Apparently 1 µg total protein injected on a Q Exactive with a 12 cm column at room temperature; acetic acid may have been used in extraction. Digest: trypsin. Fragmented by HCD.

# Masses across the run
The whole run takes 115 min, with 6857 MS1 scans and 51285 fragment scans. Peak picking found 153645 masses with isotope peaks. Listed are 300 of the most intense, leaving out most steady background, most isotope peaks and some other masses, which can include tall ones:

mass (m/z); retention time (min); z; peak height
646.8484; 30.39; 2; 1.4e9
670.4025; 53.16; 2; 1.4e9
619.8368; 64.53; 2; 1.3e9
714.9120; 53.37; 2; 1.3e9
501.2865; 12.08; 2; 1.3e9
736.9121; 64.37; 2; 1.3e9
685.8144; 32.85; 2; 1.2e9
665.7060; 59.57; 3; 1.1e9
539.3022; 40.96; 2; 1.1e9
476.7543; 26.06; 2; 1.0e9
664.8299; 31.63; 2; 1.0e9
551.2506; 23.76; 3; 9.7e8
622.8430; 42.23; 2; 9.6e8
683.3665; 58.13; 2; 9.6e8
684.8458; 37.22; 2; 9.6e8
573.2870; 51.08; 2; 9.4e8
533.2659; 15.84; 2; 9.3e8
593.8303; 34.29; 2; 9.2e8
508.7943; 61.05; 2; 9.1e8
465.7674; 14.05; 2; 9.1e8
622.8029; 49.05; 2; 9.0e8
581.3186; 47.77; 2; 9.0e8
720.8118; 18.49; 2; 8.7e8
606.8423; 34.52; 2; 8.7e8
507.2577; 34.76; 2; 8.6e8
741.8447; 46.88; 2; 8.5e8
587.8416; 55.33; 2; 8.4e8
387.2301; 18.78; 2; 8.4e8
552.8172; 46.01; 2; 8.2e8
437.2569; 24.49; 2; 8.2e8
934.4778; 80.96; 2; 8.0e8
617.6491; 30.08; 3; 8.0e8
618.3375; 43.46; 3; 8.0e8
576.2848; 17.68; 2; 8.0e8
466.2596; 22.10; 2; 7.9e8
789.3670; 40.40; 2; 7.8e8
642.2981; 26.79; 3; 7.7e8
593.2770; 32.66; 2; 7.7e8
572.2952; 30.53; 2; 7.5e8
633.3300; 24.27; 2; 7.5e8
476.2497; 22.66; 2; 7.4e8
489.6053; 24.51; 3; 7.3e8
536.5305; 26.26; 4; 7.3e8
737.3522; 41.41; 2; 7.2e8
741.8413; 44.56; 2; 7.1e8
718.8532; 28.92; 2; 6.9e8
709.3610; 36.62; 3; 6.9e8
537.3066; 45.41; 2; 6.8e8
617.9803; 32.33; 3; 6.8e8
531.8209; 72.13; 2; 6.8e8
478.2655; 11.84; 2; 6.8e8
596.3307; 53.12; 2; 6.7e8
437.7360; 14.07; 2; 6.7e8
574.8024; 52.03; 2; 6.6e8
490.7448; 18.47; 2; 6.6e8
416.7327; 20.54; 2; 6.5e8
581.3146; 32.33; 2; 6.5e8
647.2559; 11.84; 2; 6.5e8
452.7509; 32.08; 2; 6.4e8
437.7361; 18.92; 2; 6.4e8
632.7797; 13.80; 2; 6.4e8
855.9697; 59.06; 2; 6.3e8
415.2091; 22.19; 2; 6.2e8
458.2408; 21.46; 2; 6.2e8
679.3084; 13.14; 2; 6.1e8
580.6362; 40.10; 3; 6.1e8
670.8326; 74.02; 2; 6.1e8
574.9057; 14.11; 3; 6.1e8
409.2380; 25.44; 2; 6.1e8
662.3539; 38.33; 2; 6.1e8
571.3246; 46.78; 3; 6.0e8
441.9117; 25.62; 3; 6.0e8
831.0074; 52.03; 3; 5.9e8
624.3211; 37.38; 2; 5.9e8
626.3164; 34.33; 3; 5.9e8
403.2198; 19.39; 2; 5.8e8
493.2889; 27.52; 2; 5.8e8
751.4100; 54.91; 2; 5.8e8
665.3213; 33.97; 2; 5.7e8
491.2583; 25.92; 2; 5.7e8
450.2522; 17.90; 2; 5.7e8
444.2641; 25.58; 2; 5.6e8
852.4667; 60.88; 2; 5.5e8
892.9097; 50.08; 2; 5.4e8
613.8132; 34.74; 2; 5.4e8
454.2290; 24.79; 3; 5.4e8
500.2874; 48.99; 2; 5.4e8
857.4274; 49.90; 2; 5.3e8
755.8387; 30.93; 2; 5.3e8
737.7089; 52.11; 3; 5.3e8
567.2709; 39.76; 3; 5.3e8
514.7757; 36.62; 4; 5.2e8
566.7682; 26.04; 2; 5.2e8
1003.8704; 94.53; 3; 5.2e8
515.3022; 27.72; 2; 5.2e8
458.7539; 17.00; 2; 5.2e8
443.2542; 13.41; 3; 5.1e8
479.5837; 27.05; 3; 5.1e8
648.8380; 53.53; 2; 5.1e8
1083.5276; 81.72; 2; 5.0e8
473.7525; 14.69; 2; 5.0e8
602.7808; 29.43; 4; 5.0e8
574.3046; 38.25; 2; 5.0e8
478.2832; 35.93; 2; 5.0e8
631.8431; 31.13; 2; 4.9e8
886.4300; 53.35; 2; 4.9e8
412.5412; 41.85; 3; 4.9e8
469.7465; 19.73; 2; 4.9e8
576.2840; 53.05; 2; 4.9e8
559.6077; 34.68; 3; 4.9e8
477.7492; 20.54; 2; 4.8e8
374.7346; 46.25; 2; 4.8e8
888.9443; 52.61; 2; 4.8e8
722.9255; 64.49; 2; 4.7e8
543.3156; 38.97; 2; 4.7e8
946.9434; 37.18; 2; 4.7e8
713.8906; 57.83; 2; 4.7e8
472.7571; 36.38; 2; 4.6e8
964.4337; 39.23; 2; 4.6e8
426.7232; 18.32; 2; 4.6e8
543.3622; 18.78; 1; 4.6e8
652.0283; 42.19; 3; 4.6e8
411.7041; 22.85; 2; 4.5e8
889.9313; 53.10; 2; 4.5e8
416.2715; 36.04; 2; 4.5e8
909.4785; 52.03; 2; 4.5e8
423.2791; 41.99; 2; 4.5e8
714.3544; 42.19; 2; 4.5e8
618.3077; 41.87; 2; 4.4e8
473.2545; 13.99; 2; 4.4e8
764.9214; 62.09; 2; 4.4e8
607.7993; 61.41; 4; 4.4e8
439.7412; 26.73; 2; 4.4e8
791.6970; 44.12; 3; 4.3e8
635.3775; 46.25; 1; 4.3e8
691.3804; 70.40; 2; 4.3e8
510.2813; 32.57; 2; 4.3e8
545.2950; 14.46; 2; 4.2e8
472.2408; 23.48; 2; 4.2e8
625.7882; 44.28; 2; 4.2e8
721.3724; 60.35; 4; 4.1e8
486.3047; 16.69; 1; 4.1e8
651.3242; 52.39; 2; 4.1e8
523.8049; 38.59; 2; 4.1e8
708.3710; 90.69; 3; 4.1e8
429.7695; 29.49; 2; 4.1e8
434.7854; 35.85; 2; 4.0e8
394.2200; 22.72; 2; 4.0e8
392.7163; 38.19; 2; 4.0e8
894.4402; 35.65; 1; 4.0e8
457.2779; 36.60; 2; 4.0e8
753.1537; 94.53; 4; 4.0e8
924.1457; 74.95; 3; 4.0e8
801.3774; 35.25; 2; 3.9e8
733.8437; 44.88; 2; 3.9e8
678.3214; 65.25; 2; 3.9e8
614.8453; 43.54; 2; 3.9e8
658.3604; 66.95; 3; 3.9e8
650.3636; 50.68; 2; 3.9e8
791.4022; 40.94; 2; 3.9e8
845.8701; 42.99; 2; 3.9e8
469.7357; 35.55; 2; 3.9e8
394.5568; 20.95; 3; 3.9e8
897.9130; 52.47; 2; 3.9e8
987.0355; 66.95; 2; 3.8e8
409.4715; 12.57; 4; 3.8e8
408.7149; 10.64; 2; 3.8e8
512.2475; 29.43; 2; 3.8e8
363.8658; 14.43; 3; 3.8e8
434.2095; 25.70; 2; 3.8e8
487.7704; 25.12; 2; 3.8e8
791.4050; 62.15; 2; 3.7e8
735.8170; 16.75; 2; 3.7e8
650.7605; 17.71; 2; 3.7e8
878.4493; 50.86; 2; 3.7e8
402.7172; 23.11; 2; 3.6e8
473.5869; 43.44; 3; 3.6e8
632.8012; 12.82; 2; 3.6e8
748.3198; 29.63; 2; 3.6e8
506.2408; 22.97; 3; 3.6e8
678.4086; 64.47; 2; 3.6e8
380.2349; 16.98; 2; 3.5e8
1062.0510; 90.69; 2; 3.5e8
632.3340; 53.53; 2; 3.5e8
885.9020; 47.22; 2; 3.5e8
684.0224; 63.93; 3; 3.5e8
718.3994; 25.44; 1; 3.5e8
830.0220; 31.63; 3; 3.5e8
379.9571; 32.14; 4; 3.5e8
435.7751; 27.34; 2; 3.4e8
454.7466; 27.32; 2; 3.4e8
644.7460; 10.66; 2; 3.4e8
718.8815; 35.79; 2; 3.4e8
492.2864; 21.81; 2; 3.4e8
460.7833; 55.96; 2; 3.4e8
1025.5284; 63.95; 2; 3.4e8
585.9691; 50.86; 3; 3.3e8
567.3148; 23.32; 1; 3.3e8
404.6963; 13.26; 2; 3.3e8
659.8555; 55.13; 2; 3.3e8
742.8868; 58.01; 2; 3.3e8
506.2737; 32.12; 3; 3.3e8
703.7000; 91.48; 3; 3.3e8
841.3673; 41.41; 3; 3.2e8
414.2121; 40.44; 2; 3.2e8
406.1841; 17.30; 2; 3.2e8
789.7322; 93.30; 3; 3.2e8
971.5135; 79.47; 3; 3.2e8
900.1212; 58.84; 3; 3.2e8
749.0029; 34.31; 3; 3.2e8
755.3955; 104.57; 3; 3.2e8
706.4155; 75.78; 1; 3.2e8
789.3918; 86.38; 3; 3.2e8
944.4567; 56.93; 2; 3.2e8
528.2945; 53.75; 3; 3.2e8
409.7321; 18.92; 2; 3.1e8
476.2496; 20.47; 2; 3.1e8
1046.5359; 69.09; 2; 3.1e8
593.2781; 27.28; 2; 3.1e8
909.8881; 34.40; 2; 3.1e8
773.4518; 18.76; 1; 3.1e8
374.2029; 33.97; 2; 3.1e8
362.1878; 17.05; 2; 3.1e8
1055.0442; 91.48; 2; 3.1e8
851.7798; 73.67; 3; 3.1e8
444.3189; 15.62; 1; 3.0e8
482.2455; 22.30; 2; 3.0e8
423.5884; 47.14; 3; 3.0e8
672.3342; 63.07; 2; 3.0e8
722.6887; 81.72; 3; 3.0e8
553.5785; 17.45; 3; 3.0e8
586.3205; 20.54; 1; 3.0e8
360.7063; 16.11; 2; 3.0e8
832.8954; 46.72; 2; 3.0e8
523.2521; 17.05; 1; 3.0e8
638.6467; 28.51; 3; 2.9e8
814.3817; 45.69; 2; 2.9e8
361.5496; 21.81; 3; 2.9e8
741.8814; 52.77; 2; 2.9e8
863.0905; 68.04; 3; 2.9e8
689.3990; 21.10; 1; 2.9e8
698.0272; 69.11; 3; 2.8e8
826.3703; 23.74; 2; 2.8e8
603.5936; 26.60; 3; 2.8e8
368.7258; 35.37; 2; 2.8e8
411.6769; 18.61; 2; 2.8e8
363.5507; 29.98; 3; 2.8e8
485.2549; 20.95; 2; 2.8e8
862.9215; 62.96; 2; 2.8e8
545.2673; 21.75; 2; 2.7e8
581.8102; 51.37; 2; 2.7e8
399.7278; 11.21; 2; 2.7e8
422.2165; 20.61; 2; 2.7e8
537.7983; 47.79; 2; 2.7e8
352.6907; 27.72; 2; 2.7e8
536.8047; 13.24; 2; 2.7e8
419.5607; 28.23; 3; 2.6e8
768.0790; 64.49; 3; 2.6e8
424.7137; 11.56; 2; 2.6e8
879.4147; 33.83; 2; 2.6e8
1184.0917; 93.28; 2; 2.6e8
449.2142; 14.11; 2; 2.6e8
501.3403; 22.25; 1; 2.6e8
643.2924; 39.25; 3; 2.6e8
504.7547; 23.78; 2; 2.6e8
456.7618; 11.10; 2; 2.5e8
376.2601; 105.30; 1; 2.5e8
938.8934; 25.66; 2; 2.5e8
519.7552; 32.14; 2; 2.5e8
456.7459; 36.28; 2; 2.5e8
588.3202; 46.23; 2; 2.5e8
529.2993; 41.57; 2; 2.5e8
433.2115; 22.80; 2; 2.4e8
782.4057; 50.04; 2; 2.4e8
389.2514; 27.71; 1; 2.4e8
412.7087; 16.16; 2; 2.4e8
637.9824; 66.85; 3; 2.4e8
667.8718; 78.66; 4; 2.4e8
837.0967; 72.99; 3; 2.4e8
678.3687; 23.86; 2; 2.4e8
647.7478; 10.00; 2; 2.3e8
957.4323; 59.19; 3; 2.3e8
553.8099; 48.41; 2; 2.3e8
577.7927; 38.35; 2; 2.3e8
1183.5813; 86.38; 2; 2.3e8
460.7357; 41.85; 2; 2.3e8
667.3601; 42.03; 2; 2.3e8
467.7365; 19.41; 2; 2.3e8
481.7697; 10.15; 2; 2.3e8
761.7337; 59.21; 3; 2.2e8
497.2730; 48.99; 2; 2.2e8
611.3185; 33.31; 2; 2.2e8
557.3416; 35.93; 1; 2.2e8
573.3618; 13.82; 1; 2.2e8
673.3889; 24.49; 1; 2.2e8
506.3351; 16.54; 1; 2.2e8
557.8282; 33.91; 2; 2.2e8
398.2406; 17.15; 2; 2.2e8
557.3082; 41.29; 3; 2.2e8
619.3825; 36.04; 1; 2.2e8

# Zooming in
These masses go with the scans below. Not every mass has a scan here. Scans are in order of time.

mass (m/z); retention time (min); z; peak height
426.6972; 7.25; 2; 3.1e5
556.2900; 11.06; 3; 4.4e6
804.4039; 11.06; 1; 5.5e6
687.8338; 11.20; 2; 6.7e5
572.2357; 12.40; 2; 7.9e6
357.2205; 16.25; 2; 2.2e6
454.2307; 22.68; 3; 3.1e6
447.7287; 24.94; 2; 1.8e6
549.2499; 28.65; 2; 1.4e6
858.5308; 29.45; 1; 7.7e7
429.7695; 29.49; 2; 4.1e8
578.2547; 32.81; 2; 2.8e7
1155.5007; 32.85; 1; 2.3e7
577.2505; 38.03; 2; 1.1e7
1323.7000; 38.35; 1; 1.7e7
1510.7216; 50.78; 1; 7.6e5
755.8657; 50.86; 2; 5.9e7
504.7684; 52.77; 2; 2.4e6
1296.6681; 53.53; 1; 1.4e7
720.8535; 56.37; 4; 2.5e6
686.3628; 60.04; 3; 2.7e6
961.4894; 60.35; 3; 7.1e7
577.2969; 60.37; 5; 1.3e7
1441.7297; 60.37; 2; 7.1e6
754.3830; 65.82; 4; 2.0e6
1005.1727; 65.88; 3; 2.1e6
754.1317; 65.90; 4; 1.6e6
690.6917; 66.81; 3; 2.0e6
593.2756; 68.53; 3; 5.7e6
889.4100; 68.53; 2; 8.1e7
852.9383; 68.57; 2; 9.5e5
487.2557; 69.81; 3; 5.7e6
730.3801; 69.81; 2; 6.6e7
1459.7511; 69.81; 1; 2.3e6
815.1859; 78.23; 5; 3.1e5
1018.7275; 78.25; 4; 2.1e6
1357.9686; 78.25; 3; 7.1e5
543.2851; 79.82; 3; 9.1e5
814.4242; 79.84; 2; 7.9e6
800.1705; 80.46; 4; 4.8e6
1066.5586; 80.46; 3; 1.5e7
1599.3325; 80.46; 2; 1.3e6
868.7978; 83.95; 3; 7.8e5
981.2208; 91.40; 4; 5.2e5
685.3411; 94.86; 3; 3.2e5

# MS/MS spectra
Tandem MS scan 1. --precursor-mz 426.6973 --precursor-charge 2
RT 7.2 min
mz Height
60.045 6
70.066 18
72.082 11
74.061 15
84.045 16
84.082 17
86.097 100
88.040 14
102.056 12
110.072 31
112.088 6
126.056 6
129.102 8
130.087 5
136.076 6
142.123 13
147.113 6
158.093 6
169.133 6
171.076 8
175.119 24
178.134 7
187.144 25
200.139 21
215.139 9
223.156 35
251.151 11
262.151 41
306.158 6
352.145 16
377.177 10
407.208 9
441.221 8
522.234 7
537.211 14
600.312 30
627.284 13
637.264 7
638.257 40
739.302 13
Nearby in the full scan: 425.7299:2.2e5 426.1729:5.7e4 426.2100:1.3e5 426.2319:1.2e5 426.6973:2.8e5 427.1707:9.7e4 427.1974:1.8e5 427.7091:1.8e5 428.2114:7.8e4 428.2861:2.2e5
Call: LTTC(+57.02)DSR, high, 99%
Fragment annotation:
60.045: imm. S
74.061: imm. T
86.097: imm. L/I
88.040: imm. D
112.088: imm. R-NH3
158.093: y1-NH3
175.119: y1
187.144: a2
215.139: b2
262.151: y2
377.177: y3
537.211: y4
638.257: y5
739.302: y6

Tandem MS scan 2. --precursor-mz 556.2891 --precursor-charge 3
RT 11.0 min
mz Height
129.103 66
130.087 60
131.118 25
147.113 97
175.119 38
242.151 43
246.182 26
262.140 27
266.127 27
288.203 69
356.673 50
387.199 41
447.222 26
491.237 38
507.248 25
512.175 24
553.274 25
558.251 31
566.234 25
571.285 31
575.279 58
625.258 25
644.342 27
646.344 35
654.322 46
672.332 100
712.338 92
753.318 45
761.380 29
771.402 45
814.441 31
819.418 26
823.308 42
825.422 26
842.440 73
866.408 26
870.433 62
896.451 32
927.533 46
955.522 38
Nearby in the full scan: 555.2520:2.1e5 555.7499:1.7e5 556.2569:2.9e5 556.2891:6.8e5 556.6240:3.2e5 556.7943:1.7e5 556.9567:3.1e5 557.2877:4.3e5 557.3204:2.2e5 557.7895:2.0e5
Call: RTEPSTVAIHQANDK, high, 99%
Fragment annotation:
129.103: y1-H2O
130.087: y1-NH3
147.113: y1
262.140: y2
266.127: internal HQ
356.673: y6^2+
387.199: b3
447.222: y4
553.274: b5-H2O
558.251: y5-NH3
571.285: b5
575.279: y5
644.342: a6
646.344: b12^2+
654.322: b6-H2O
672.332: b6
712.338: y6
771.402: b7
814.441: a8
825.422: y7
842.440: b8
927.533: a9
955.522: b9

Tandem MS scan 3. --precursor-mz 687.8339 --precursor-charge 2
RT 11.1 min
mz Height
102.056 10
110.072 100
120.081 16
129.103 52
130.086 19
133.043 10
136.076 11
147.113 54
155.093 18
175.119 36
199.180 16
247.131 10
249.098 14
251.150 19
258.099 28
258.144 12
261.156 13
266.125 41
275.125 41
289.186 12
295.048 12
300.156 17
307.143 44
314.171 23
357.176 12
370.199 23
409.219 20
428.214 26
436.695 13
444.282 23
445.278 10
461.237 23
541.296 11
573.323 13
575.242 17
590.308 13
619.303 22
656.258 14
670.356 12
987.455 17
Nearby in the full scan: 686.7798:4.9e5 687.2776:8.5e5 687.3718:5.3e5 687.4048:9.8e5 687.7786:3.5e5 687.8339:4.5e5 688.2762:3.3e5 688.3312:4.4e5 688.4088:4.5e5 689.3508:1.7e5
Call: HHLHEMSLNEK, high, 99%
Fragment annotation:
102.056: imm. E
110.072: imm. H
129.103: y1-H2O
130.086: y1-NH3
147.113: y1
247.131: a2
258.144: y2-H2O
275.125: b2
357.176: internal LNE
370.199: b3-H2O
436.695: b7^2+
619.303: y10^2+
987.455: y8

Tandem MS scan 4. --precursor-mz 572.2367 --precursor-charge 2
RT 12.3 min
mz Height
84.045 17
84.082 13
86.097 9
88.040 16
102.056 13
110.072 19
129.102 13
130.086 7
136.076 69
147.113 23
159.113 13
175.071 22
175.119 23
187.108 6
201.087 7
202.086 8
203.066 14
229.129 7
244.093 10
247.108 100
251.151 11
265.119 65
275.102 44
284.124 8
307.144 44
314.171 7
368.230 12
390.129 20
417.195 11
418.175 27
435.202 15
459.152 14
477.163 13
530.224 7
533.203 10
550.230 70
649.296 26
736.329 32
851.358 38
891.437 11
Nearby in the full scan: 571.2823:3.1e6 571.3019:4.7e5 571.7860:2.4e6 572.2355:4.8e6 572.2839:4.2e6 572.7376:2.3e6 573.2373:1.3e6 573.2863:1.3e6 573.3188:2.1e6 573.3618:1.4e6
Call: EYDSVDQC(+57.02)K, high, 99%
Fragment annotation:
84.045: imm. E-H2O
84.082: imm. K-NH3
88.040: imm. D
102.056: a1
129.102: y1-H2O
130.086: y1-NH3
136.076: imm. Y
147.113: y1
159.113: internal SV-CO
175.071: internal DS-CO
187.108: internal SV
203.066: internal DS
244.093: internal DQ
265.119: a2
275.102: b2-H2O
307.144: y2
390.129: b3-H2O
417.195: y3-H2O
418.175: y3-NH3
435.202: y3
477.163: b4-H2O
533.203: y4-NH3
550.230: y4
649.296: y5
736.329: y6
851.358: y7

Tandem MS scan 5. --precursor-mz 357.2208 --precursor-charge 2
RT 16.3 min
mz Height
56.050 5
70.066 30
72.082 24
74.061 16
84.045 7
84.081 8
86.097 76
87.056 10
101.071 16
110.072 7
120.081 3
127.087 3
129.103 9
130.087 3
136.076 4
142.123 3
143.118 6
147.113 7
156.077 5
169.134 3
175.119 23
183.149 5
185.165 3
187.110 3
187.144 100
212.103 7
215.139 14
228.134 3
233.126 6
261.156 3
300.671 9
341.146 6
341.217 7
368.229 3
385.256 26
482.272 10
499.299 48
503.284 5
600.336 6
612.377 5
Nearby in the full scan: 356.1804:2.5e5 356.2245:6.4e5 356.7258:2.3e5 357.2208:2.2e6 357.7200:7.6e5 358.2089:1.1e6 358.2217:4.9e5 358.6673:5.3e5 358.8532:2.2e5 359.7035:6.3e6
Call: TIGGLRP, fairly high, 85%
Fragment annotation:
70.066: imm. P
74.061: a1
86.097: imm. L/I
187.144: a2
215.139: b2
228.134: internal IGG
341.217: internal IGGL
368.229: y3-NH3
385.256: y3
482.272: y5-NH3
499.299: y5
612.377: y6

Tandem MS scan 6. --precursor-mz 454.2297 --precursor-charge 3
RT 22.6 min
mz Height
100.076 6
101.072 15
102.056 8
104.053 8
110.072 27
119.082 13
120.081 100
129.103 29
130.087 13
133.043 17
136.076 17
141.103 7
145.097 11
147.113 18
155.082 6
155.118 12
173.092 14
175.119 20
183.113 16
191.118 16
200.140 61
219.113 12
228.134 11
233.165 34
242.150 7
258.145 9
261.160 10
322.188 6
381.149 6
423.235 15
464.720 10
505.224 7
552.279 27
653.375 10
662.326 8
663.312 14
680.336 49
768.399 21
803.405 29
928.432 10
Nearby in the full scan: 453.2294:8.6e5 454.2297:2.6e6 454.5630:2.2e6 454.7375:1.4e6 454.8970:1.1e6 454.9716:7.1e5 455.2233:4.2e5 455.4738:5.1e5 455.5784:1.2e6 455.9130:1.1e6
Call: IFATC(+57.02)N(+0.98)GAHIQK, fairly high, 90%
Fragment annotation:
101.072: imm. Q
110.072: imm. H
120.081: imm. F
129.103: y1-H2O
130.087: y1-NH3
133.043: imm. C(cam)
147.113: y1
233.165: a2
258.145: y2-NH3
261.160: b2
322.188: internal AHI
464.720: y8^2+
653.375: y6
768.399: y7
928.432: y8

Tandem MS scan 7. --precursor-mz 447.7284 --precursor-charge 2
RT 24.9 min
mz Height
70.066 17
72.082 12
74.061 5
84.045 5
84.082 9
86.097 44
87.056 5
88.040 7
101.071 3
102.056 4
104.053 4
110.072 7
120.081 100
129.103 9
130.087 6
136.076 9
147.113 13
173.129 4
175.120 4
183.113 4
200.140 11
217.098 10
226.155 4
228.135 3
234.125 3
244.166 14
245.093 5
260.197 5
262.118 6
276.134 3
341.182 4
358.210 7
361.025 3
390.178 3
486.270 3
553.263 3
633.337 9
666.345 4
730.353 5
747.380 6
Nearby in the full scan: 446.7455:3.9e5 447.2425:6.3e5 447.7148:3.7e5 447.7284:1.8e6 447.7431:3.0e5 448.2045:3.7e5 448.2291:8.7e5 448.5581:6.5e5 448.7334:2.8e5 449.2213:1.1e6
Call: FNFQNPK, high, 99%
Fragment annotation:
70.066: imm. P
84.045: imm. Q-NH3
84.082: imm. K-NH3
87.056: imm. N
101.071: imm. Q
120.081: imm. F
129.103: y1-H2O
130.087: y1-NH3
147.113: y1
226.155: y2-H2O
234.125: a2
244.166: y2
245.093: b2-NH3
262.118: b2
276.134: internal FQ
341.182: y3-NH3
358.210: y3
390.178: internal NFQ
486.270: y4
633.337: y5
730.353: y6-NH3
747.380: y6

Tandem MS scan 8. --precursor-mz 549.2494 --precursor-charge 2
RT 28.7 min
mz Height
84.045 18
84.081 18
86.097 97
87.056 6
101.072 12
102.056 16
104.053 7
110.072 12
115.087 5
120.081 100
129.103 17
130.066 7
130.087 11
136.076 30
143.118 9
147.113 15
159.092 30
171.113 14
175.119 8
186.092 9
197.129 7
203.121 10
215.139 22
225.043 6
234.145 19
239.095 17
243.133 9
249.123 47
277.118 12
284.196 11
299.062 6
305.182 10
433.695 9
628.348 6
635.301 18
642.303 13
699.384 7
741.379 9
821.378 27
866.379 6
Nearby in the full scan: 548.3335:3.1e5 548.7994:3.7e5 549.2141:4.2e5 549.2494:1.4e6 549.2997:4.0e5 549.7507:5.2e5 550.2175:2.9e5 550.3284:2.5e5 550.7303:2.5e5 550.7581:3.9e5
Call: FEWSNEASK, high, 99%
Fragment annotation:
84.045: imm. E-H2O
84.081: imm. K-NH3
87.056: imm. N
102.056: imm. E
120.081: imm. F
129.103: y1-H2O
130.087: y1-NH3
147.113: y1
159.092: imm. W
234.145: y2
249.123: a2
277.118: b2
305.182: y3
635.301: y6
821.378: y7

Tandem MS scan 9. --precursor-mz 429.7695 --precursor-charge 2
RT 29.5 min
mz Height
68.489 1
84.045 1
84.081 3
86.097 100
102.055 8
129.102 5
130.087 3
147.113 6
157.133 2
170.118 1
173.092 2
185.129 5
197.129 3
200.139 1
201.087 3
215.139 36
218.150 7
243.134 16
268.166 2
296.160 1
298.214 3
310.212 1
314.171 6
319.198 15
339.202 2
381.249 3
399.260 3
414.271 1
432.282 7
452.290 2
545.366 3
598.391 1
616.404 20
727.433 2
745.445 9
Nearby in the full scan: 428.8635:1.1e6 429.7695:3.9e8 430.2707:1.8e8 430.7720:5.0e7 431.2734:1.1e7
Call: LEALLTAK, high, 99%
Fragment annotation:
84.045: imm. E-H2O
84.081: imm. K-NH3
86.097: imm. L/I
102.055: imm. E
129.102: y1-H2O
130.087: y1-NH3
147.113: y1
157.133: internal AL-CO
173.092: internal TA
185.129: internal AL
200.139: y2-H2O
201.087: internal EA
215.139: a2
218.150: y2
243.134: b2
296.160: b3-H2O
298.214: internal ALL
314.171: b3
319.198: y3
399.260: internal ALLT
414.271: y4-H2O
432.282: y4
545.366: y5
598.391: y6-H2O
616.404: y6
727.433: y7-H2O
745.445: y7

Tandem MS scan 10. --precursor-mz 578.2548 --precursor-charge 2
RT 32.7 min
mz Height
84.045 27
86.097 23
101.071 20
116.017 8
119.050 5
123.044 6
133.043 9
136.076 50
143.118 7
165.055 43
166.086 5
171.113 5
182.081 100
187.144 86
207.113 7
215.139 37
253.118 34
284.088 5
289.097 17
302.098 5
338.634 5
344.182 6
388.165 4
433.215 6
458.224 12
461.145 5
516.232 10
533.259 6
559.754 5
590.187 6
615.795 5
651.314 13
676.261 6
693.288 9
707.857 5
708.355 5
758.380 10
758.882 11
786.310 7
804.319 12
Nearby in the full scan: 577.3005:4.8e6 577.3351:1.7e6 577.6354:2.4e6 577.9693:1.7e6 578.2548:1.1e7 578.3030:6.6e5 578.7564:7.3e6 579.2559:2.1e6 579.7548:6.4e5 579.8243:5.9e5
Call: TLEGDC(+57.02)QVAY, high, 99%
Fragment annotation:
84.045: imm. E-H2O
86.097: imm. L/I
101.071: imm. Q
133.043: imm. C(cam)
136.076: imm. Y
143.118: internal VA-CO
171.113: internal VA
182.081: y1
187.144: a2
215.139: b2
253.118: y2
284.088: internal EGD-H2O
289.097: internal C(+57.02)Q
302.098: internal EGD
344.182: b3
388.165: internal C(+57.02)QV
461.145: internal GDC(+57.02)Q
516.232: b5
676.261: b6
786.310: b7-H2O
804.319: b7

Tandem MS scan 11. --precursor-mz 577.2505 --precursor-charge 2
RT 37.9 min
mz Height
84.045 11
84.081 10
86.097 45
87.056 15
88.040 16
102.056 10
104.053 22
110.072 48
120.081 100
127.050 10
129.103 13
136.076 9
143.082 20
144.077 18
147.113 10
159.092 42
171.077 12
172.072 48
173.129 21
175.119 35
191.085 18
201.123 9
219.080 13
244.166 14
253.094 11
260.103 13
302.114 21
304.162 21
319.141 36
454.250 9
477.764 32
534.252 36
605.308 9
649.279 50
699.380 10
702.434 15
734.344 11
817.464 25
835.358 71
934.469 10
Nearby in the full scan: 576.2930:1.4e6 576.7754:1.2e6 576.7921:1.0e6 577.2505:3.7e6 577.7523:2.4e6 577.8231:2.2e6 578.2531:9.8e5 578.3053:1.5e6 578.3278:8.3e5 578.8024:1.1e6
Call: NGFWDTEER, high, 99%
Fragment annotation:
84.045: imm. E-H2O
87.056: a1
88.040: imm. D
102.056: imm. E
120.081: imm. F
144.077: a2
159.092: imm. W
172.072: b2
175.119: y1
302.114: b3-NH3
304.162: y2
319.141: b3
534.252: y4
649.279: y5
835.358: y6

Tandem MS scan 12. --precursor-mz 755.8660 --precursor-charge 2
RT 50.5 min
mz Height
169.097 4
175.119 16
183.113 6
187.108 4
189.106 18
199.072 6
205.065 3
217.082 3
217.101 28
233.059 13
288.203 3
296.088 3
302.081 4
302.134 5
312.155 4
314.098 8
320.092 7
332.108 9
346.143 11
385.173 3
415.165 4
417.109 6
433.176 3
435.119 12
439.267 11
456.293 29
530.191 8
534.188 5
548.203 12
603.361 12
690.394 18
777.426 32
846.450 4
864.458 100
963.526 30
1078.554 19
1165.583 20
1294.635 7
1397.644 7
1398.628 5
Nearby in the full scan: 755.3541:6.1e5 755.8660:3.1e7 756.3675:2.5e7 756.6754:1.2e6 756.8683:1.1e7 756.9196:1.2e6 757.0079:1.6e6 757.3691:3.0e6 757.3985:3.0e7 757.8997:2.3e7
Call: LCESDVSSSFPALR, high, 99%
Fragment annotation:
169.097: internal PA
175.119: y1
187.108: internal VS
189.106: a2
199.072: internal ES-H2O
205.065: internal CE-CO
217.082: internal ES
217.101: b2
233.059: internal CE
288.203: y2
302.081: internal CES-H2O
302.134: internal SDV
314.098: internal ESD-H2O
320.092: internal CES
332.108: internal ESD
346.143: b3
415.165: b4-H2O
433.176: b4
435.119: internal CESD
439.267: y4-NH3
456.293: y4
530.191: b5-H2O
548.203: b5
603.361: y5
690.394: y6
777.426: y7
846.450: y8-H2O
864.458: y8
963.526: y9
1078.554: y10
1165.583: y11
1294.635: y12
1397.644: y13

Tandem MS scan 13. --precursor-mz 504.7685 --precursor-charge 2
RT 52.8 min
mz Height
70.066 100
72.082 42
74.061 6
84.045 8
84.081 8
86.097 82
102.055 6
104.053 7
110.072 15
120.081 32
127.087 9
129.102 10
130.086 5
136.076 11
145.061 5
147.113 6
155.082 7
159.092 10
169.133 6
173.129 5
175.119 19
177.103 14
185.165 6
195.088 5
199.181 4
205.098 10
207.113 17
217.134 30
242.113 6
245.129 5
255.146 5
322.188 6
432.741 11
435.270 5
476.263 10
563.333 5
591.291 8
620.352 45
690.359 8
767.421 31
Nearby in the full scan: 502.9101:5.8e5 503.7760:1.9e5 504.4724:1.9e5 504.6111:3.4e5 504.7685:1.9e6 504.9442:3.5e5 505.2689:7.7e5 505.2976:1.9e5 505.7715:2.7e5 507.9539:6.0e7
Call: SGPFGQLFR, medium, 65% / SGPFGQIFR, very low, 30%
Fragment annotation (best match):
70.066: imm. P
84.045: imm. Q-NH3
86.097: imm. L/I
120.081: imm. F
127.087: internal GP-CO
145.061: b2
155.082: internal GP
175.119: y1
177.103: internal FG-CO
205.098: internal FG
217.134: internal PF-CO
242.113: b3
245.129: internal PF
322.188: y2
432.741: y7^2+
435.270: y3
563.333: y4
620.352: y5
690.359: internal PFGQLF
767.421: y6

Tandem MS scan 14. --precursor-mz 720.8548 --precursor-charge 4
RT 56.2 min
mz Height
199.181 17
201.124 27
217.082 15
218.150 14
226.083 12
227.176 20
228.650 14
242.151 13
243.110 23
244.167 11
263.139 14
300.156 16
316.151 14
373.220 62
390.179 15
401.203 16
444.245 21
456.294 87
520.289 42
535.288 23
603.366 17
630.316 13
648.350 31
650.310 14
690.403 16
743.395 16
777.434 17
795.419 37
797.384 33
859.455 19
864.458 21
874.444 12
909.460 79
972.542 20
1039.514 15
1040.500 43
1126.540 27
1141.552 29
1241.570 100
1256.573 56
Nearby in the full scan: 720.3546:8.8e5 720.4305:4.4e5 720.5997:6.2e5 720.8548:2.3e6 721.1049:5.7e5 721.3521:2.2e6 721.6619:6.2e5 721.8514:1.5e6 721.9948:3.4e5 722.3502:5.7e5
Call: none found

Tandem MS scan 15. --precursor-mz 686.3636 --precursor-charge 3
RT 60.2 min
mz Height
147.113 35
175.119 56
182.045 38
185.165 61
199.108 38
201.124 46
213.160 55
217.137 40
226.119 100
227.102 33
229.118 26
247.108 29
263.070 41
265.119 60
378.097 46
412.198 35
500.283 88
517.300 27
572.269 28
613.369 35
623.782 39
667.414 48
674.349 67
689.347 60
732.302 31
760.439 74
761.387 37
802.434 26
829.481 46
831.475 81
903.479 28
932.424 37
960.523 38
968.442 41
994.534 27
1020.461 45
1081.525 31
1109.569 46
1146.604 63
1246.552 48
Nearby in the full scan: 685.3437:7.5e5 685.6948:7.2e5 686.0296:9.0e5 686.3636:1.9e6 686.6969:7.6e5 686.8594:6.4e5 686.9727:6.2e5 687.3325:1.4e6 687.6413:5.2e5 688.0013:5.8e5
Call: VLLATLSIPEGSDSPSDLSR, fairly high, 90%
Fragment annotation:
175.119: y1
185.165: a2
213.160: b2
623.782: y12^2+
674.349: y6
761.387: y7
1020.461: y10
1246.552: y12

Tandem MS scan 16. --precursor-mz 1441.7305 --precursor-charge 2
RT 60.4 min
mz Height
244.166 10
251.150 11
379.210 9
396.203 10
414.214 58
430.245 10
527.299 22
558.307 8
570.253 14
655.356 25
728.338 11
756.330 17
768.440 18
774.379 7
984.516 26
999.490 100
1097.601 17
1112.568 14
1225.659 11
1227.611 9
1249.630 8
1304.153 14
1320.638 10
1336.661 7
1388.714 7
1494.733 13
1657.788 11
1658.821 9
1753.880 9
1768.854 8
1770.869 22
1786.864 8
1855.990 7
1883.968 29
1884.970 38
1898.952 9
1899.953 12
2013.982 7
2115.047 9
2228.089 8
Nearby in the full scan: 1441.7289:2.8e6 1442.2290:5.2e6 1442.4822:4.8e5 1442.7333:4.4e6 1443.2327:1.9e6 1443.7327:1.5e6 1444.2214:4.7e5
Call: YIHLQLTDIQYSASHIPQSEQWPK, high, 99%
Fragment annotation:
244.166: y2
251.150: internal IH
379.210: internal HLQ
396.203: b3-H2O
414.214: b3
430.245: y3
527.299: b4
558.307: y4
570.253: internal PQSEQ
655.356: b5
756.330: internal PQSEQW
768.440: b6
774.379: y6
984.516: b8
999.490: y8
1097.601: b9
1112.568: y9
1225.659: b10
1249.630: y10
1336.661: y11
1388.714: b11
1494.733: y13
1657.788: y14
1770.869: b15
1883.968: b16
1884.970: b16 13C
1898.952: y16
1899.953: y16 13C
2013.982: y17
2228.089: y19

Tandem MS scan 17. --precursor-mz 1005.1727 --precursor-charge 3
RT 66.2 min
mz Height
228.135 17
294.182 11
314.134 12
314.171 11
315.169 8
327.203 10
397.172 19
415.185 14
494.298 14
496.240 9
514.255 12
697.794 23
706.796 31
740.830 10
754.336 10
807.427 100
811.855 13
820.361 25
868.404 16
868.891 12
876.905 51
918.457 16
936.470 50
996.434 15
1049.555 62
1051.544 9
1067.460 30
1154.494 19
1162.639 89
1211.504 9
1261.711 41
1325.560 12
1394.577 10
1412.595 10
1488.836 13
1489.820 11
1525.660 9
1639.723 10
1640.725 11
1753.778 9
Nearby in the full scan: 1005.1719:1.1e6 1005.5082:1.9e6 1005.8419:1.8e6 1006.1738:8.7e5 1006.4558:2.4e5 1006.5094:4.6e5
Call: ALEAGMHGDNASGNSLNLVIIEPSETVFK, high, 99%
Fragment annotation:
228.135: internal LN
294.182: y2
314.134: internal EPS
314.171: b3
315.169: internal NSL
327.203: internal NLV
415.185: internal PSET
494.298: y4
514.255: internal PSETV
697.794: b15-H2O^2+
706.796: b15^2+
754.336: b16-H2O^2+
807.427: y7
811.855: b17-NH3^2+
820.361: b17^2+
876.905: b18^2+
918.457: y8-H2O
936.470: y8
1049.555: y9
1067.460: b11
1154.494: b12
1162.639: y10
1211.504: b13
1261.711: y11
1325.560: b14
1394.577: b15-H2O
1412.595: b15
1488.836: y13
1639.723: b17
1640.725: b17 13C

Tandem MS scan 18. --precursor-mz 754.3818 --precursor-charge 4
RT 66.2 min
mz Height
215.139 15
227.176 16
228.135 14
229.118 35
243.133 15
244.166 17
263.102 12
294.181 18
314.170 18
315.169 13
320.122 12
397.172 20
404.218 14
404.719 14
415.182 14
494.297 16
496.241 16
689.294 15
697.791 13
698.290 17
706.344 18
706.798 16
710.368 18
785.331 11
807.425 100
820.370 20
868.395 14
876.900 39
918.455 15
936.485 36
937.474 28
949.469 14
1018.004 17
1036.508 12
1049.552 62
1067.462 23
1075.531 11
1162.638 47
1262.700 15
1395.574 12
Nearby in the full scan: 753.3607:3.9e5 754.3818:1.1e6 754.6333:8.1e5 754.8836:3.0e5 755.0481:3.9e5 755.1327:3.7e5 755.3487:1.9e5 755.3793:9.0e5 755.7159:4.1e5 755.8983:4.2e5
Call: ALEAGMHGDNASGNSLNLVIIEPSETVFK with an M+1 precursor, fairly high, 90%
Fragment annotation:
215.139: internal LE-CO
227.176: internal II
228.135: internal LN
243.133: internal LE
294.181: y2
314.170: b3
315.169: internal NSL
404.218: y7^2+
404.719: y7^2+ 13C
415.182: internal PSET
494.297: y4
697.791: b15-H2O^2+
698.290: b15-NH3^2+
706.798: b15^2+
710.368: y6
807.425: y7
820.370: b17^2+
868.395: b18-NH3^2+
876.900: b18^2+
918.455: y8-H2O
1049.552: y9
1067.462: b11
1162.638: y10
1395.574: b15-NH3

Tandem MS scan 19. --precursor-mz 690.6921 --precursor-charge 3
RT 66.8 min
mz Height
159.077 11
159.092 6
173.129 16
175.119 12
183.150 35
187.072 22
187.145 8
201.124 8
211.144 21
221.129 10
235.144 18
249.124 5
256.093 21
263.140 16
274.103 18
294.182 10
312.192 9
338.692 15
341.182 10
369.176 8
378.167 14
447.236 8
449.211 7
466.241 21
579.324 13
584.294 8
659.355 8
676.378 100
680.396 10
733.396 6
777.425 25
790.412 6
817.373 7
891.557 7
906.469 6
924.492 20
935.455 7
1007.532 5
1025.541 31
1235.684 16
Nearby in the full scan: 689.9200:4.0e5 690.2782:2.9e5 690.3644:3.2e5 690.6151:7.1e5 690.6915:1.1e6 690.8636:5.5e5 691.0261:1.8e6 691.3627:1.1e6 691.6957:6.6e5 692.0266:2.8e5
Call: GESIYVDAPITFTPIYQR, high, 99%
Fragment annotation:
159.077: a2
173.129: internal SI-CO
175.119: y1
183.150: internal PI-CO
187.072: b2
201.124: internal SI
211.144: internal PI
221.129: internal TF-CO
235.144: internal YV-CO
249.124: internal TF
256.093: b3-H2O
263.140: internal YV
274.103: b3
294.182: internal PIT-H2O
312.192: internal PIT
338.692: y5^2+
369.176: b4-H2O
378.167: internal YVD
449.211: y3-NH3
466.241: y3
579.324: y4
659.355: y5-NH3
676.378: y5
777.425: y6
817.373: b8-H2O
924.492: y7
1007.532: y8-H2O
1025.541: y8
1235.684: y10

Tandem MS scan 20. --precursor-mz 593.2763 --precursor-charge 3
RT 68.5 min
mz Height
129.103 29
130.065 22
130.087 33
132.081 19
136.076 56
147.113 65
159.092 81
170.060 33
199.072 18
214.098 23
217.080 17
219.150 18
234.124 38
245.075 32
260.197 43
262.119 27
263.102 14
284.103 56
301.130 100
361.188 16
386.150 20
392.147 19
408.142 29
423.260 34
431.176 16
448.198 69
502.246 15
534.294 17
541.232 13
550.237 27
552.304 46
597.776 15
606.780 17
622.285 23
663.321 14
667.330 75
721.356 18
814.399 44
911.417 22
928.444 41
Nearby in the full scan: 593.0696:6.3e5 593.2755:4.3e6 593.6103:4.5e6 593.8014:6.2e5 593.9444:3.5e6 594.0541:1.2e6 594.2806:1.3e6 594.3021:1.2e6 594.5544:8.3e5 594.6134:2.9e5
Call: WNFVSSENFDEYLK, high, 99%
Fragment annotation:
129.103: y1-H2O
130.087: y1-NH3
136.076: imm. Y
147.113: y1
159.092: imm. W
199.072: internal SE-H2O
217.080: internal SE
234.124: internal NF-CO
245.075: internal DE
260.197: y2
262.119: internal NF
263.102: internal FD
284.103: b2-NH3
301.130: b2
361.188: internal NFV
392.147: internal FDE
408.142: internal DEY
423.260: y3
431.176: b3-NH3
448.198: b3
534.294: y4-H2O
552.304: y4
667.330: y5
814.399: y6
911.417: y7-NH3
928.444: y7

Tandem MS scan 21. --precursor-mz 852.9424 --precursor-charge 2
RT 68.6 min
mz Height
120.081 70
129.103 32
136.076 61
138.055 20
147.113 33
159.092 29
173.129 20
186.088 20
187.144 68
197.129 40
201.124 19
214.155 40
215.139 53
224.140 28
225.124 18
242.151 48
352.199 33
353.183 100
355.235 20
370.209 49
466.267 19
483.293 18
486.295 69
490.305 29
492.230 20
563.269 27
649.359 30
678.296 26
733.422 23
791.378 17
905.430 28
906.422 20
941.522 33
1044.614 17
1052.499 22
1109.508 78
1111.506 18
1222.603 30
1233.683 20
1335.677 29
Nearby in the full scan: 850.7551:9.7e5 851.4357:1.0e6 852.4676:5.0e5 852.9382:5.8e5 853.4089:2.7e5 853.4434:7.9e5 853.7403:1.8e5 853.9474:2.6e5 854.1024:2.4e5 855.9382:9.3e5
Call: QLQLLGFNIDADTEK, high, 99%
Fragment annotation:
120.081: imm. F
129.103: y1-H2O
147.113: y1
214.155: a2
224.140: b2-H2O
225.124: b2-NH3
242.151: b2
352.199: b3-H2O
353.183: b3-NH3
355.235: internal LQL
370.209: b3
466.267: b4-NH3
483.293: b4
492.230: y4
563.269: y5
678.296: y6
791.378: y7
905.430: y8
1052.499: y9
1109.508: y10
1222.603: y11
1335.677: y12

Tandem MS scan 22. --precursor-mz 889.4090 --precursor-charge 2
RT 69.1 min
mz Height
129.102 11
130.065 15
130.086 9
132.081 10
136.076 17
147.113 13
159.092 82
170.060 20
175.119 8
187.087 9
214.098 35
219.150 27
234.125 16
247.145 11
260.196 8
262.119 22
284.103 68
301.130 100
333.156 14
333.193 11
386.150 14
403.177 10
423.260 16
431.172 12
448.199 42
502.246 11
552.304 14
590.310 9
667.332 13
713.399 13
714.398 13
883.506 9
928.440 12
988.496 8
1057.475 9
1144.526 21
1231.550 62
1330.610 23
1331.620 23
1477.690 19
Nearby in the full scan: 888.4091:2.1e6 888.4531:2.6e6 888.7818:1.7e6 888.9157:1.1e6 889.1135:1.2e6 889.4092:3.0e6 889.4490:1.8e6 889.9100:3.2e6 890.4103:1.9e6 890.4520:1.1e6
The same neutral mass as scan 20, in a different charge state. Shared peaks include that scan's b2, b3, y1, y2, y3, y4, y5 and y7.
Call: WNFVSSENFDEYLK, high, 99%
Fragment annotation:
129.102: y1-H2O
130.086: y1-NH3
136.076: imm. Y
147.113: y1
159.092: imm. W
219.150: internal FV-CO
234.125: internal NF-CO
247.145: internal FV
260.196: y2
262.119: internal NF
284.103: b2-NH3
301.130: b2
423.260: y3
431.172: b3-NH3
448.199: b3
552.304: y4
667.332: y5
928.440: y7
1057.475: y8
1144.526: y9
1231.550: y10
1330.610: y11
1331.620: y11 13C
1477.690: y12

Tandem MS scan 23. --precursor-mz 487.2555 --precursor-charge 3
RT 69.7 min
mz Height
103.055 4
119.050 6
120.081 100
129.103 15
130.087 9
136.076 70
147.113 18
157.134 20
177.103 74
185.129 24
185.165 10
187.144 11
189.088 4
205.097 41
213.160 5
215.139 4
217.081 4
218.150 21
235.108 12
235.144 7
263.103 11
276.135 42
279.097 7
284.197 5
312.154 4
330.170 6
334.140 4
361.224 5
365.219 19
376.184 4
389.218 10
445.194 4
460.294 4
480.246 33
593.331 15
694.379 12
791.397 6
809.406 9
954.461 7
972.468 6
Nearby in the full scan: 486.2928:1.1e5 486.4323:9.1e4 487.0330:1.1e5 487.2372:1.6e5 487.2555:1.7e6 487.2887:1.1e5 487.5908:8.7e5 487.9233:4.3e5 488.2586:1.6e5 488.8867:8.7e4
Call: GFALVYDTIDFAK, high, 99%
Fragment annotation:
120.081: imm. F
129.103: y1-H2O
130.087: y1-NH3
136.076: imm. Y
147.113: y1
157.134: internal AL-CO
177.103: a2
185.129: internal AL
185.165: internal LV-CO
187.144: internal TI-CO
189.088: internal DT-CO
205.097: b2
213.160: internal LV
215.139: internal TI
217.081: internal DT
218.150: y2
235.108: internal DF-CO
263.103: internal DF
276.135: b3
279.097: internal YD
284.197: internal ALV
334.140: internal DFA
361.224: a4
365.219: y3
376.184: internal IDF
389.218: b4
445.194: internal DTID
480.246: y4
593.331: y5
694.379: y6
791.397: y7-H2O
809.406: y7
954.461: y8-H2O
972.468: y8

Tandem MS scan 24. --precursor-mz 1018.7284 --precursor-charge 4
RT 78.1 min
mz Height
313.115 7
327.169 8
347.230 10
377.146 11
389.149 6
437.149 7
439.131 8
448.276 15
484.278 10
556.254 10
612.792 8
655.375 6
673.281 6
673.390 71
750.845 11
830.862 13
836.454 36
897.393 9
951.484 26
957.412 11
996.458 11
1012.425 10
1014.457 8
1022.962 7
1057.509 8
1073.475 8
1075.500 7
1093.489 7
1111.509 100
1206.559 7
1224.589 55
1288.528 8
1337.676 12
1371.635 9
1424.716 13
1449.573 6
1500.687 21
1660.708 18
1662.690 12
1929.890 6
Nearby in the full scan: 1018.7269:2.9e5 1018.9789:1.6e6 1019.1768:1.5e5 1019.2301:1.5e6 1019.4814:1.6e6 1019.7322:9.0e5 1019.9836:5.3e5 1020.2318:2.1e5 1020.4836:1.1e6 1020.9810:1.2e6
Call: VLSC(+57.02)QN(+0.98)GHVDIFEC(+57.02)PSSLVFNDQSLIC(+57.02)DYPQTSLK, medium, 75% / VLSC(+57.02)Q(+0.98)NGHVDIFEC(+57.02)PSSLVFNDQSLIC(+57.02)DYPQTSLK, very low, 5%
Fragment annotation (best match):
327.169: internal PQT
347.230: y3
377.146: internal FND
389.149: internal IC(+57.02)D
437.149: internal FEC(+57.02)
439.131: internal C(+57.02)DY
448.276: y4
484.278: internal PSSLV
556.254: b10^2+
612.792: b11^2+
655.375: y6-H2O
673.390: y6
750.845: b13^2+
830.862: b14^2+
836.454: y7
897.393: b8
951.484: y8
957.412: b17-H2O^2+
996.458: b9
1022.962: b18^2+
1093.489: b10-H2O
1111.509: y9
1206.559: b11-H2O
1337.676: y11
1371.635: b12
1424.716: y12
1500.687: b13
1660.708: b14

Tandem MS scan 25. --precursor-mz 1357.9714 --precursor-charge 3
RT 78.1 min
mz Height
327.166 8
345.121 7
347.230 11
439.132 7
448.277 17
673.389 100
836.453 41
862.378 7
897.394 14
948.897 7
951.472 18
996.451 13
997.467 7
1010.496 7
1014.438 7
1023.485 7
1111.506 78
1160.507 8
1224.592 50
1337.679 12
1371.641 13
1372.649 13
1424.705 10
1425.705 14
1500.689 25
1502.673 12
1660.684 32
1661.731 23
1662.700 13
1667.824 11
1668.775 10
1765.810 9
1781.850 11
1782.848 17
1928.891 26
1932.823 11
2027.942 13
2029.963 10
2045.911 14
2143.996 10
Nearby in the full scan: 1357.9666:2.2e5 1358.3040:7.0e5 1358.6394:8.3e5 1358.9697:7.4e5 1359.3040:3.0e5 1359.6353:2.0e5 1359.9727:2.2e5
Call: VLSC(+57.02)QN(+0.98)GHVDIFEC(+57.02)PSSLVFNDQSLIC(+57.02)DYPQTSLK, fairly high, 90% / VLSC(+57.02)Q(+0.98)NGHVDIFEC(+57.02)PSSLVFNDQSLIC(+57.02)DYPQTSLK, very low, 5%
Fragment annotation (best match):
327.166: internal PQT
345.121: internal C(+57.02)PS
347.230: y3
439.132: internal C(+57.02)DY
448.277: y4
673.389: y6
836.453: y7
897.394: b8
951.472: y8
996.451: b9
1014.438: b18-NH3^2+
1111.506: y9
1224.592: b11
1337.679: y11
1371.641: b12
1372.649: b12 13C
1424.705: y12
1425.705: y12 13C
1500.689: b13
1660.684: b14
1667.824: y14
1781.850: y15
1782.848: y15 13C
1928.891: y16
2027.942: y17
2143.996: b19

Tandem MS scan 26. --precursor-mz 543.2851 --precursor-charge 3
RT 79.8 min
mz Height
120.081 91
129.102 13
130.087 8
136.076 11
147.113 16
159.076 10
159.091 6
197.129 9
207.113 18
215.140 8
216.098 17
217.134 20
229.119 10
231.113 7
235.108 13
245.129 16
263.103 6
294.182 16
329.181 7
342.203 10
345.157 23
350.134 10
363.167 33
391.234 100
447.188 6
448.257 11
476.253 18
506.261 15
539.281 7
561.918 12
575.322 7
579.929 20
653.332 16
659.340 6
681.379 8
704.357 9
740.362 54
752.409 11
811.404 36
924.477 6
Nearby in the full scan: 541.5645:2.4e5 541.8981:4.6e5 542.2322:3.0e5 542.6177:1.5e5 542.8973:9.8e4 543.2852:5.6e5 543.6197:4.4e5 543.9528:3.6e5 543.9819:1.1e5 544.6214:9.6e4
Call: FSQIVELASFDPFK, high, 99%
Fragment annotation:
120.081: imm. F
129.102: y1-H2O
130.087: y1-NH3
147.113: y1
159.076: internal AS
207.113: a2
216.098: internal SQ
217.134: internal PF-CO
229.119: internal VE
235.108: b2
245.129: internal PF
263.103: internal FD
294.182: y2
329.181: internal SQI
342.203: internal IVE
345.157: b3-H2O
350.134: internal SFD
363.167: b3
391.234: y3
447.188: internal SFDP
448.257: a4
476.253: b4
506.261: y4
575.322: b5
653.332: y5
704.357: b6
740.362: y6
811.404: y7
924.477: y8

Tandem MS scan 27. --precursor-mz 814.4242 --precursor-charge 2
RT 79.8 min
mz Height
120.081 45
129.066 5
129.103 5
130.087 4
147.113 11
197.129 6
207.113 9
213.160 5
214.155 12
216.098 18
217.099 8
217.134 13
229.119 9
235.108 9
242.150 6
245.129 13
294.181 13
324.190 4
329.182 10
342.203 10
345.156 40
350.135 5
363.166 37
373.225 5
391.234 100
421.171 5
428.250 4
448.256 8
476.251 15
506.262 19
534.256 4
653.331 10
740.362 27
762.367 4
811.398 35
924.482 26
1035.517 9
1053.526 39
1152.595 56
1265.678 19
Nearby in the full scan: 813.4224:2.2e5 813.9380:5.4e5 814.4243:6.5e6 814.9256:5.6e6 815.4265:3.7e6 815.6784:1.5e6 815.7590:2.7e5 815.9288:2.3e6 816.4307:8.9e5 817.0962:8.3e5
The same neutral mass as scan 26, in a different charge state and at about the same time. Recurring here: scan 26's y1, y2, y3, y4, y5, y6, y7 and y8.
Call: FSQIVELASFDPFK, high, 99%
Fragment annotation:
120.081: imm. F
129.103: y1-H2O
130.087: y1-NH3
147.113: y1
207.113: a2
213.160: internal IV
214.155: internal QI-CO
216.098: internal SQ
217.099: b2-H2O
217.134: internal PF-CO
229.119: internal VE
235.108: b2
242.150: internal QI
245.129: internal PF
294.181: y2
324.190: internal IVE-H2O
329.182: internal SQI
342.203: internal IVE
345.156: b3-H2O
350.135: internal SFD
363.166: b3
373.225: y3-H2O
391.234: y3
421.171: internal ASFD
428.250: internal SQIV
448.256: a4
476.251: b4
506.262: y4
653.331: y5
740.362: y6
811.398: y7
924.482: y8
1035.517: y9-H2O
1053.526: y9
1152.595: y10
1265.678: y11

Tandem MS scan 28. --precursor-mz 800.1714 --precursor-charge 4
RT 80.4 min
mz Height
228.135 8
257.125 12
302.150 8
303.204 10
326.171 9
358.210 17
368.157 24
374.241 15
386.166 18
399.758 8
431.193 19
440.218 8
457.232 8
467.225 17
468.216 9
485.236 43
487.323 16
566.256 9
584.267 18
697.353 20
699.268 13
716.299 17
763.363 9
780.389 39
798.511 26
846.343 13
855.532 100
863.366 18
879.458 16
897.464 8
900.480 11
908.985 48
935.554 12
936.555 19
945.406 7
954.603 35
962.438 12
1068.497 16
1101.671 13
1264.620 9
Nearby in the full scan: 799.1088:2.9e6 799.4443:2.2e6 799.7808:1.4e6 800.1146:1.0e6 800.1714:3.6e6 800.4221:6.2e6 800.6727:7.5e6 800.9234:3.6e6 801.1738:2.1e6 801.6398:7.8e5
Call: EGAQVPLDGSNITVPGFENGNFVGPTILAGVK, fairly high, 90%
Fragment annotation:
228.135: internal QV
257.125: internal GAQ
302.150: internal PGF
303.204: y3
326.171: internal PLD
368.157: b4-H2O
374.241: y4
386.166: b4
399.758: y8^2+
431.193: internal PGFE
467.225: b5-H2O
485.236: b5
487.323: y5
584.267: internal PLDGSN
798.511: y8
855.532: y9
900.480: y18-NH3^2+
908.985: y18^2+
954.603: y10
1068.497: b11
1101.671: y11
1264.620: b13-H2O

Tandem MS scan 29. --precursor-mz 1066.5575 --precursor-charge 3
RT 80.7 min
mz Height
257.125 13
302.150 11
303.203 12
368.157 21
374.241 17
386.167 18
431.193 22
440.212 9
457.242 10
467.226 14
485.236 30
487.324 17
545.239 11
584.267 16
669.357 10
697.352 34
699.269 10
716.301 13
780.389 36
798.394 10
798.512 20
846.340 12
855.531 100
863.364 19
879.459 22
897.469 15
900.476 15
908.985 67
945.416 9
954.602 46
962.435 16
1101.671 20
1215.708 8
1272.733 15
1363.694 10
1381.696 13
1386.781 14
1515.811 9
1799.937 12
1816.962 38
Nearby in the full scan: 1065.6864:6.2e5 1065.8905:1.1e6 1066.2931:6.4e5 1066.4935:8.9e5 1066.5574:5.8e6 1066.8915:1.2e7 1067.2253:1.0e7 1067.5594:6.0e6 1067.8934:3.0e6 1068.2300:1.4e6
The same neutral mass as scan 28, at another charge and at about the same time. Shared peaks include that scan's y3, y4, y5, y8, y9, y10, y11 and y18^2+.
Call: EGAQVPLDGSNITVPGFENGNFVGPTILAGVK, fairly high, 90%
Fragment annotation:
257.125: internal GAQ
302.150: internal PGF
303.203: y3
368.157: b4-H2O
374.241: y4
386.167: b4
431.193: internal PGFE
457.242: a5
467.226: b5-H2O
485.236: b5
487.324: y5
545.239: internal PGFEN
584.267: internal PLDGSN
798.512: y8
855.531: y9
900.476: y18-NH3^2+
908.985: y18^2+
954.602: y10
1101.671: y11
1215.708: y12
1272.733: y13
1363.694: b14-H2O
1381.696: b14
1386.781: y14
1515.811: y15
1799.937: y18-NH3
1816.962: y18

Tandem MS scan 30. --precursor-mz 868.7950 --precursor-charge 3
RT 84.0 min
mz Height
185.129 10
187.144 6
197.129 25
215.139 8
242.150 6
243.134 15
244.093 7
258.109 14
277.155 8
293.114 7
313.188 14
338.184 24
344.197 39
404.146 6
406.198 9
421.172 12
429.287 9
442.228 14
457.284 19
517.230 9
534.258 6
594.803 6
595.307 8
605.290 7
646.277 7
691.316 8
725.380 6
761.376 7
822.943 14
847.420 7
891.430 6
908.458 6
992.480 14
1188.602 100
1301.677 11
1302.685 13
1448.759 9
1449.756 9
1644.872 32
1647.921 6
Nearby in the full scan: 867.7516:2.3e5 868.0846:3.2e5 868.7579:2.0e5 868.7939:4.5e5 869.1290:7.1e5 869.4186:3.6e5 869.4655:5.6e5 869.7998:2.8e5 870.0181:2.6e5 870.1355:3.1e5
Call: AIQEYLEIPVFLPVTSLTHDYR, low, 50% / AIQEYLEIPVFLPVTSITHDYR, low, 50%
Fragment annotation (best match):
185.129: b2
187.144: internal LT-CO
197.129: internal PV
215.139: internal LT
242.150: internal IQ
243.134: internal LE
258.109: internal QE
277.155: internal YL
293.114: internal EY
313.188: b3
338.184: y2
344.197: internal PVF
406.198: internal EYL
421.172: internal QEY
442.228: b4
457.284: internal IPVF
534.258: internal IQEY
594.803: y10^2+
595.307: y10^2+ 13C
605.290: b5
691.316: y5
822.943: y14^2+
847.420: b7
891.430: y7
992.480: y8
1188.602: y10
1301.677: y11
1302.685: prec^2+
1448.759: y12
1449.756: y12 13C
1644.872: y14

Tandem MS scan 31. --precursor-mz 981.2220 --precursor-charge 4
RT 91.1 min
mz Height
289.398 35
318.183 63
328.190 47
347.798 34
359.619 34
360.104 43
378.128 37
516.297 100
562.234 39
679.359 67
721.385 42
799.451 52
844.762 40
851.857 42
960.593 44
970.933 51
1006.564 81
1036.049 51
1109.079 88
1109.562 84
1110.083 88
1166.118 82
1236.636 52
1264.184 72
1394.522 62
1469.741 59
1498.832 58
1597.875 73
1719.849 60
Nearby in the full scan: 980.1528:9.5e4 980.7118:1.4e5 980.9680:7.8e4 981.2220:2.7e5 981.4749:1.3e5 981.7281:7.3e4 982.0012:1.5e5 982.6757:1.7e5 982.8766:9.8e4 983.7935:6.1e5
Call: AFVIDSGDDDDDEPVIFDDEIVGANHLTLLYPMIR with an M+2 precursor, low, 60%
Fragment annotation:
318.183: b3
360.104: internal DDE
378.128: internal FDD
516.297: y4
679.359: y5
799.451: y14^2+
1006.564: y8
1109.079: y19^2+
1394.522: b13
1498.832: y13
1597.875: y14

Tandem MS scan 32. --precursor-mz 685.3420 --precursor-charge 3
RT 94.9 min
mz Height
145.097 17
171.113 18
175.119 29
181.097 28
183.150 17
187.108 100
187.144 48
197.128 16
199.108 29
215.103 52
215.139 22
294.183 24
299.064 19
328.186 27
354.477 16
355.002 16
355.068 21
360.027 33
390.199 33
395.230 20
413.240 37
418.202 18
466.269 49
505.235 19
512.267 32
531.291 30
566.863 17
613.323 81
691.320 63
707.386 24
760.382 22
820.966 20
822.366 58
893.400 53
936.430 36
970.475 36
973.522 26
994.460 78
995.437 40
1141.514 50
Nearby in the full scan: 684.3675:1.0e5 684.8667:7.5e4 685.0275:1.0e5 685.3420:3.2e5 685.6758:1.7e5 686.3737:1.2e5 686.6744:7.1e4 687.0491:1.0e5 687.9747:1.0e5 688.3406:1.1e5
Call: DVITTLGNVFTAMC(+57.02)LNER, high, 99%
Fragment annotation:
171.113: internal LG
175.119: y1
187.108: a2
187.144: internal IT-CO
197.128: internal IT-H2O
215.103: b2
215.139: internal IT
328.186: b3
418.202: y3
512.267: b5-H2O
531.291: y4
691.320: y5
822.366: y6
893.400: y7
994.460: y8
1141.514: y9

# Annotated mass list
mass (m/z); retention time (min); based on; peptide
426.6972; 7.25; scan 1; LTTC(+57.02)DSR
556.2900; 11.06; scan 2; RTEPSTVAIHQANDK
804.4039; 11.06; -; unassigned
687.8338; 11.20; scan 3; HHLHEMSLNEK
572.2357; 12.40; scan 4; EYDSVDQC(+57.02)K
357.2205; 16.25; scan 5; TIGGLRP
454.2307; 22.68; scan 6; IFATC(+57.02)N(+0.98)GAHIQK
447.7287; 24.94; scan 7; FNFQNPK
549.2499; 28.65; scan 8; FEWSNEASK
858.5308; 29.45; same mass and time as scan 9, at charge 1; LEALLTAK
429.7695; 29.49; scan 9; LEALLTAK
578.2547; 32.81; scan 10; TLEGDC(+57.02)QVAY
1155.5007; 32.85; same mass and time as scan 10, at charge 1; TLEGDC(+57.02)QVAY
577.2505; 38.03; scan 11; NGFWDTEER
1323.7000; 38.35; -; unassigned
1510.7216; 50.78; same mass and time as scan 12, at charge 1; LCESDVSSSFPALR
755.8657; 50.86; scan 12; LCESDVSSSFPALR
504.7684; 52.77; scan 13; SGPFGQLFR (I or L uncertain)
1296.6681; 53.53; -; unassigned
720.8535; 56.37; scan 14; unassigned
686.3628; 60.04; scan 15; VLLATLSIPEGSDSPSDLSR
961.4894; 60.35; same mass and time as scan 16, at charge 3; YIHLQLTDIQYSASHIPQSEQWPK
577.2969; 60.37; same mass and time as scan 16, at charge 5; YIHLQLTDIQYSASHIPQSEQWPK
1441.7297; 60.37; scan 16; YIHLQLTDIQYSASHIPQSEQWPK
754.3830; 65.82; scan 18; ALEAGMHGDNASGNSLNLVIIEPSETVFK with an M+1 precursor
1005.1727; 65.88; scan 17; ALEAGMHGDNASGNSLNLVIIEPSETVFK
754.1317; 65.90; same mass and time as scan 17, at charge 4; ALEAGMHGDNASGNSLNLVIIEPSETVFK
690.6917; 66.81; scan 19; GESIYVDAPITFTPIYQR
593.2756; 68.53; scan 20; WNFVSSENFDEYLK
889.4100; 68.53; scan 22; WNFVSSENFDEYLK
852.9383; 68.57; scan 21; QLQLLGFNIDADTEK
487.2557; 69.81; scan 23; GFALVYDTIDFAK
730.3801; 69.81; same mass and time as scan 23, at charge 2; GFALVYDTIDFAK
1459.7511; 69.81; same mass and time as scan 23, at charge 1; GFALVYDTIDFAK
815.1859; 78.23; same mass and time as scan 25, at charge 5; VLSC(+57.02)QN(+0.98)GHVDIFEC(+57.02)PSSLVFNDQSLIC(+57.02)DYPQTSLK (site uncertain)
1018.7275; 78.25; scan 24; VLSC(+57.02)QN(+0.98)GHVDIFEC(+57.02)PSSLVFNDQSLIC(+57.02)DYPQTSLK (uncertain)
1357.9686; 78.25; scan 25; VLSC(+57.02)QN(+0.98)GHVDIFEC(+57.02)PSSLVFNDQSLIC(+57.02)DYPQTSLK (site uncertain)
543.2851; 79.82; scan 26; FSQIVELASFDPFK
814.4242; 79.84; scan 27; FSQIVELASFDPFK
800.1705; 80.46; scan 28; EGAQVPLDGSNITVPGFENGNFVGPTILAGVK
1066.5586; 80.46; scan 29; EGAQVPLDGSNITVPGFENGNFVGPTILAGVK
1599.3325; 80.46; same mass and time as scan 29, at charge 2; EGAQVPLDGSNITVPGFENGNFVGPTILAGVK
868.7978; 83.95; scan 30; AIQEYLEIPVFLPVTSLTHDYR (I or L uncertain)
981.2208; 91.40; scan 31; AFVIDSGDDDDDEPVIFDDEIVGANHLTLLYPMIR with an M+2 precursor (uncertain)
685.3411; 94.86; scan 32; DVITTLGNVFTAMC(+57.02)LNER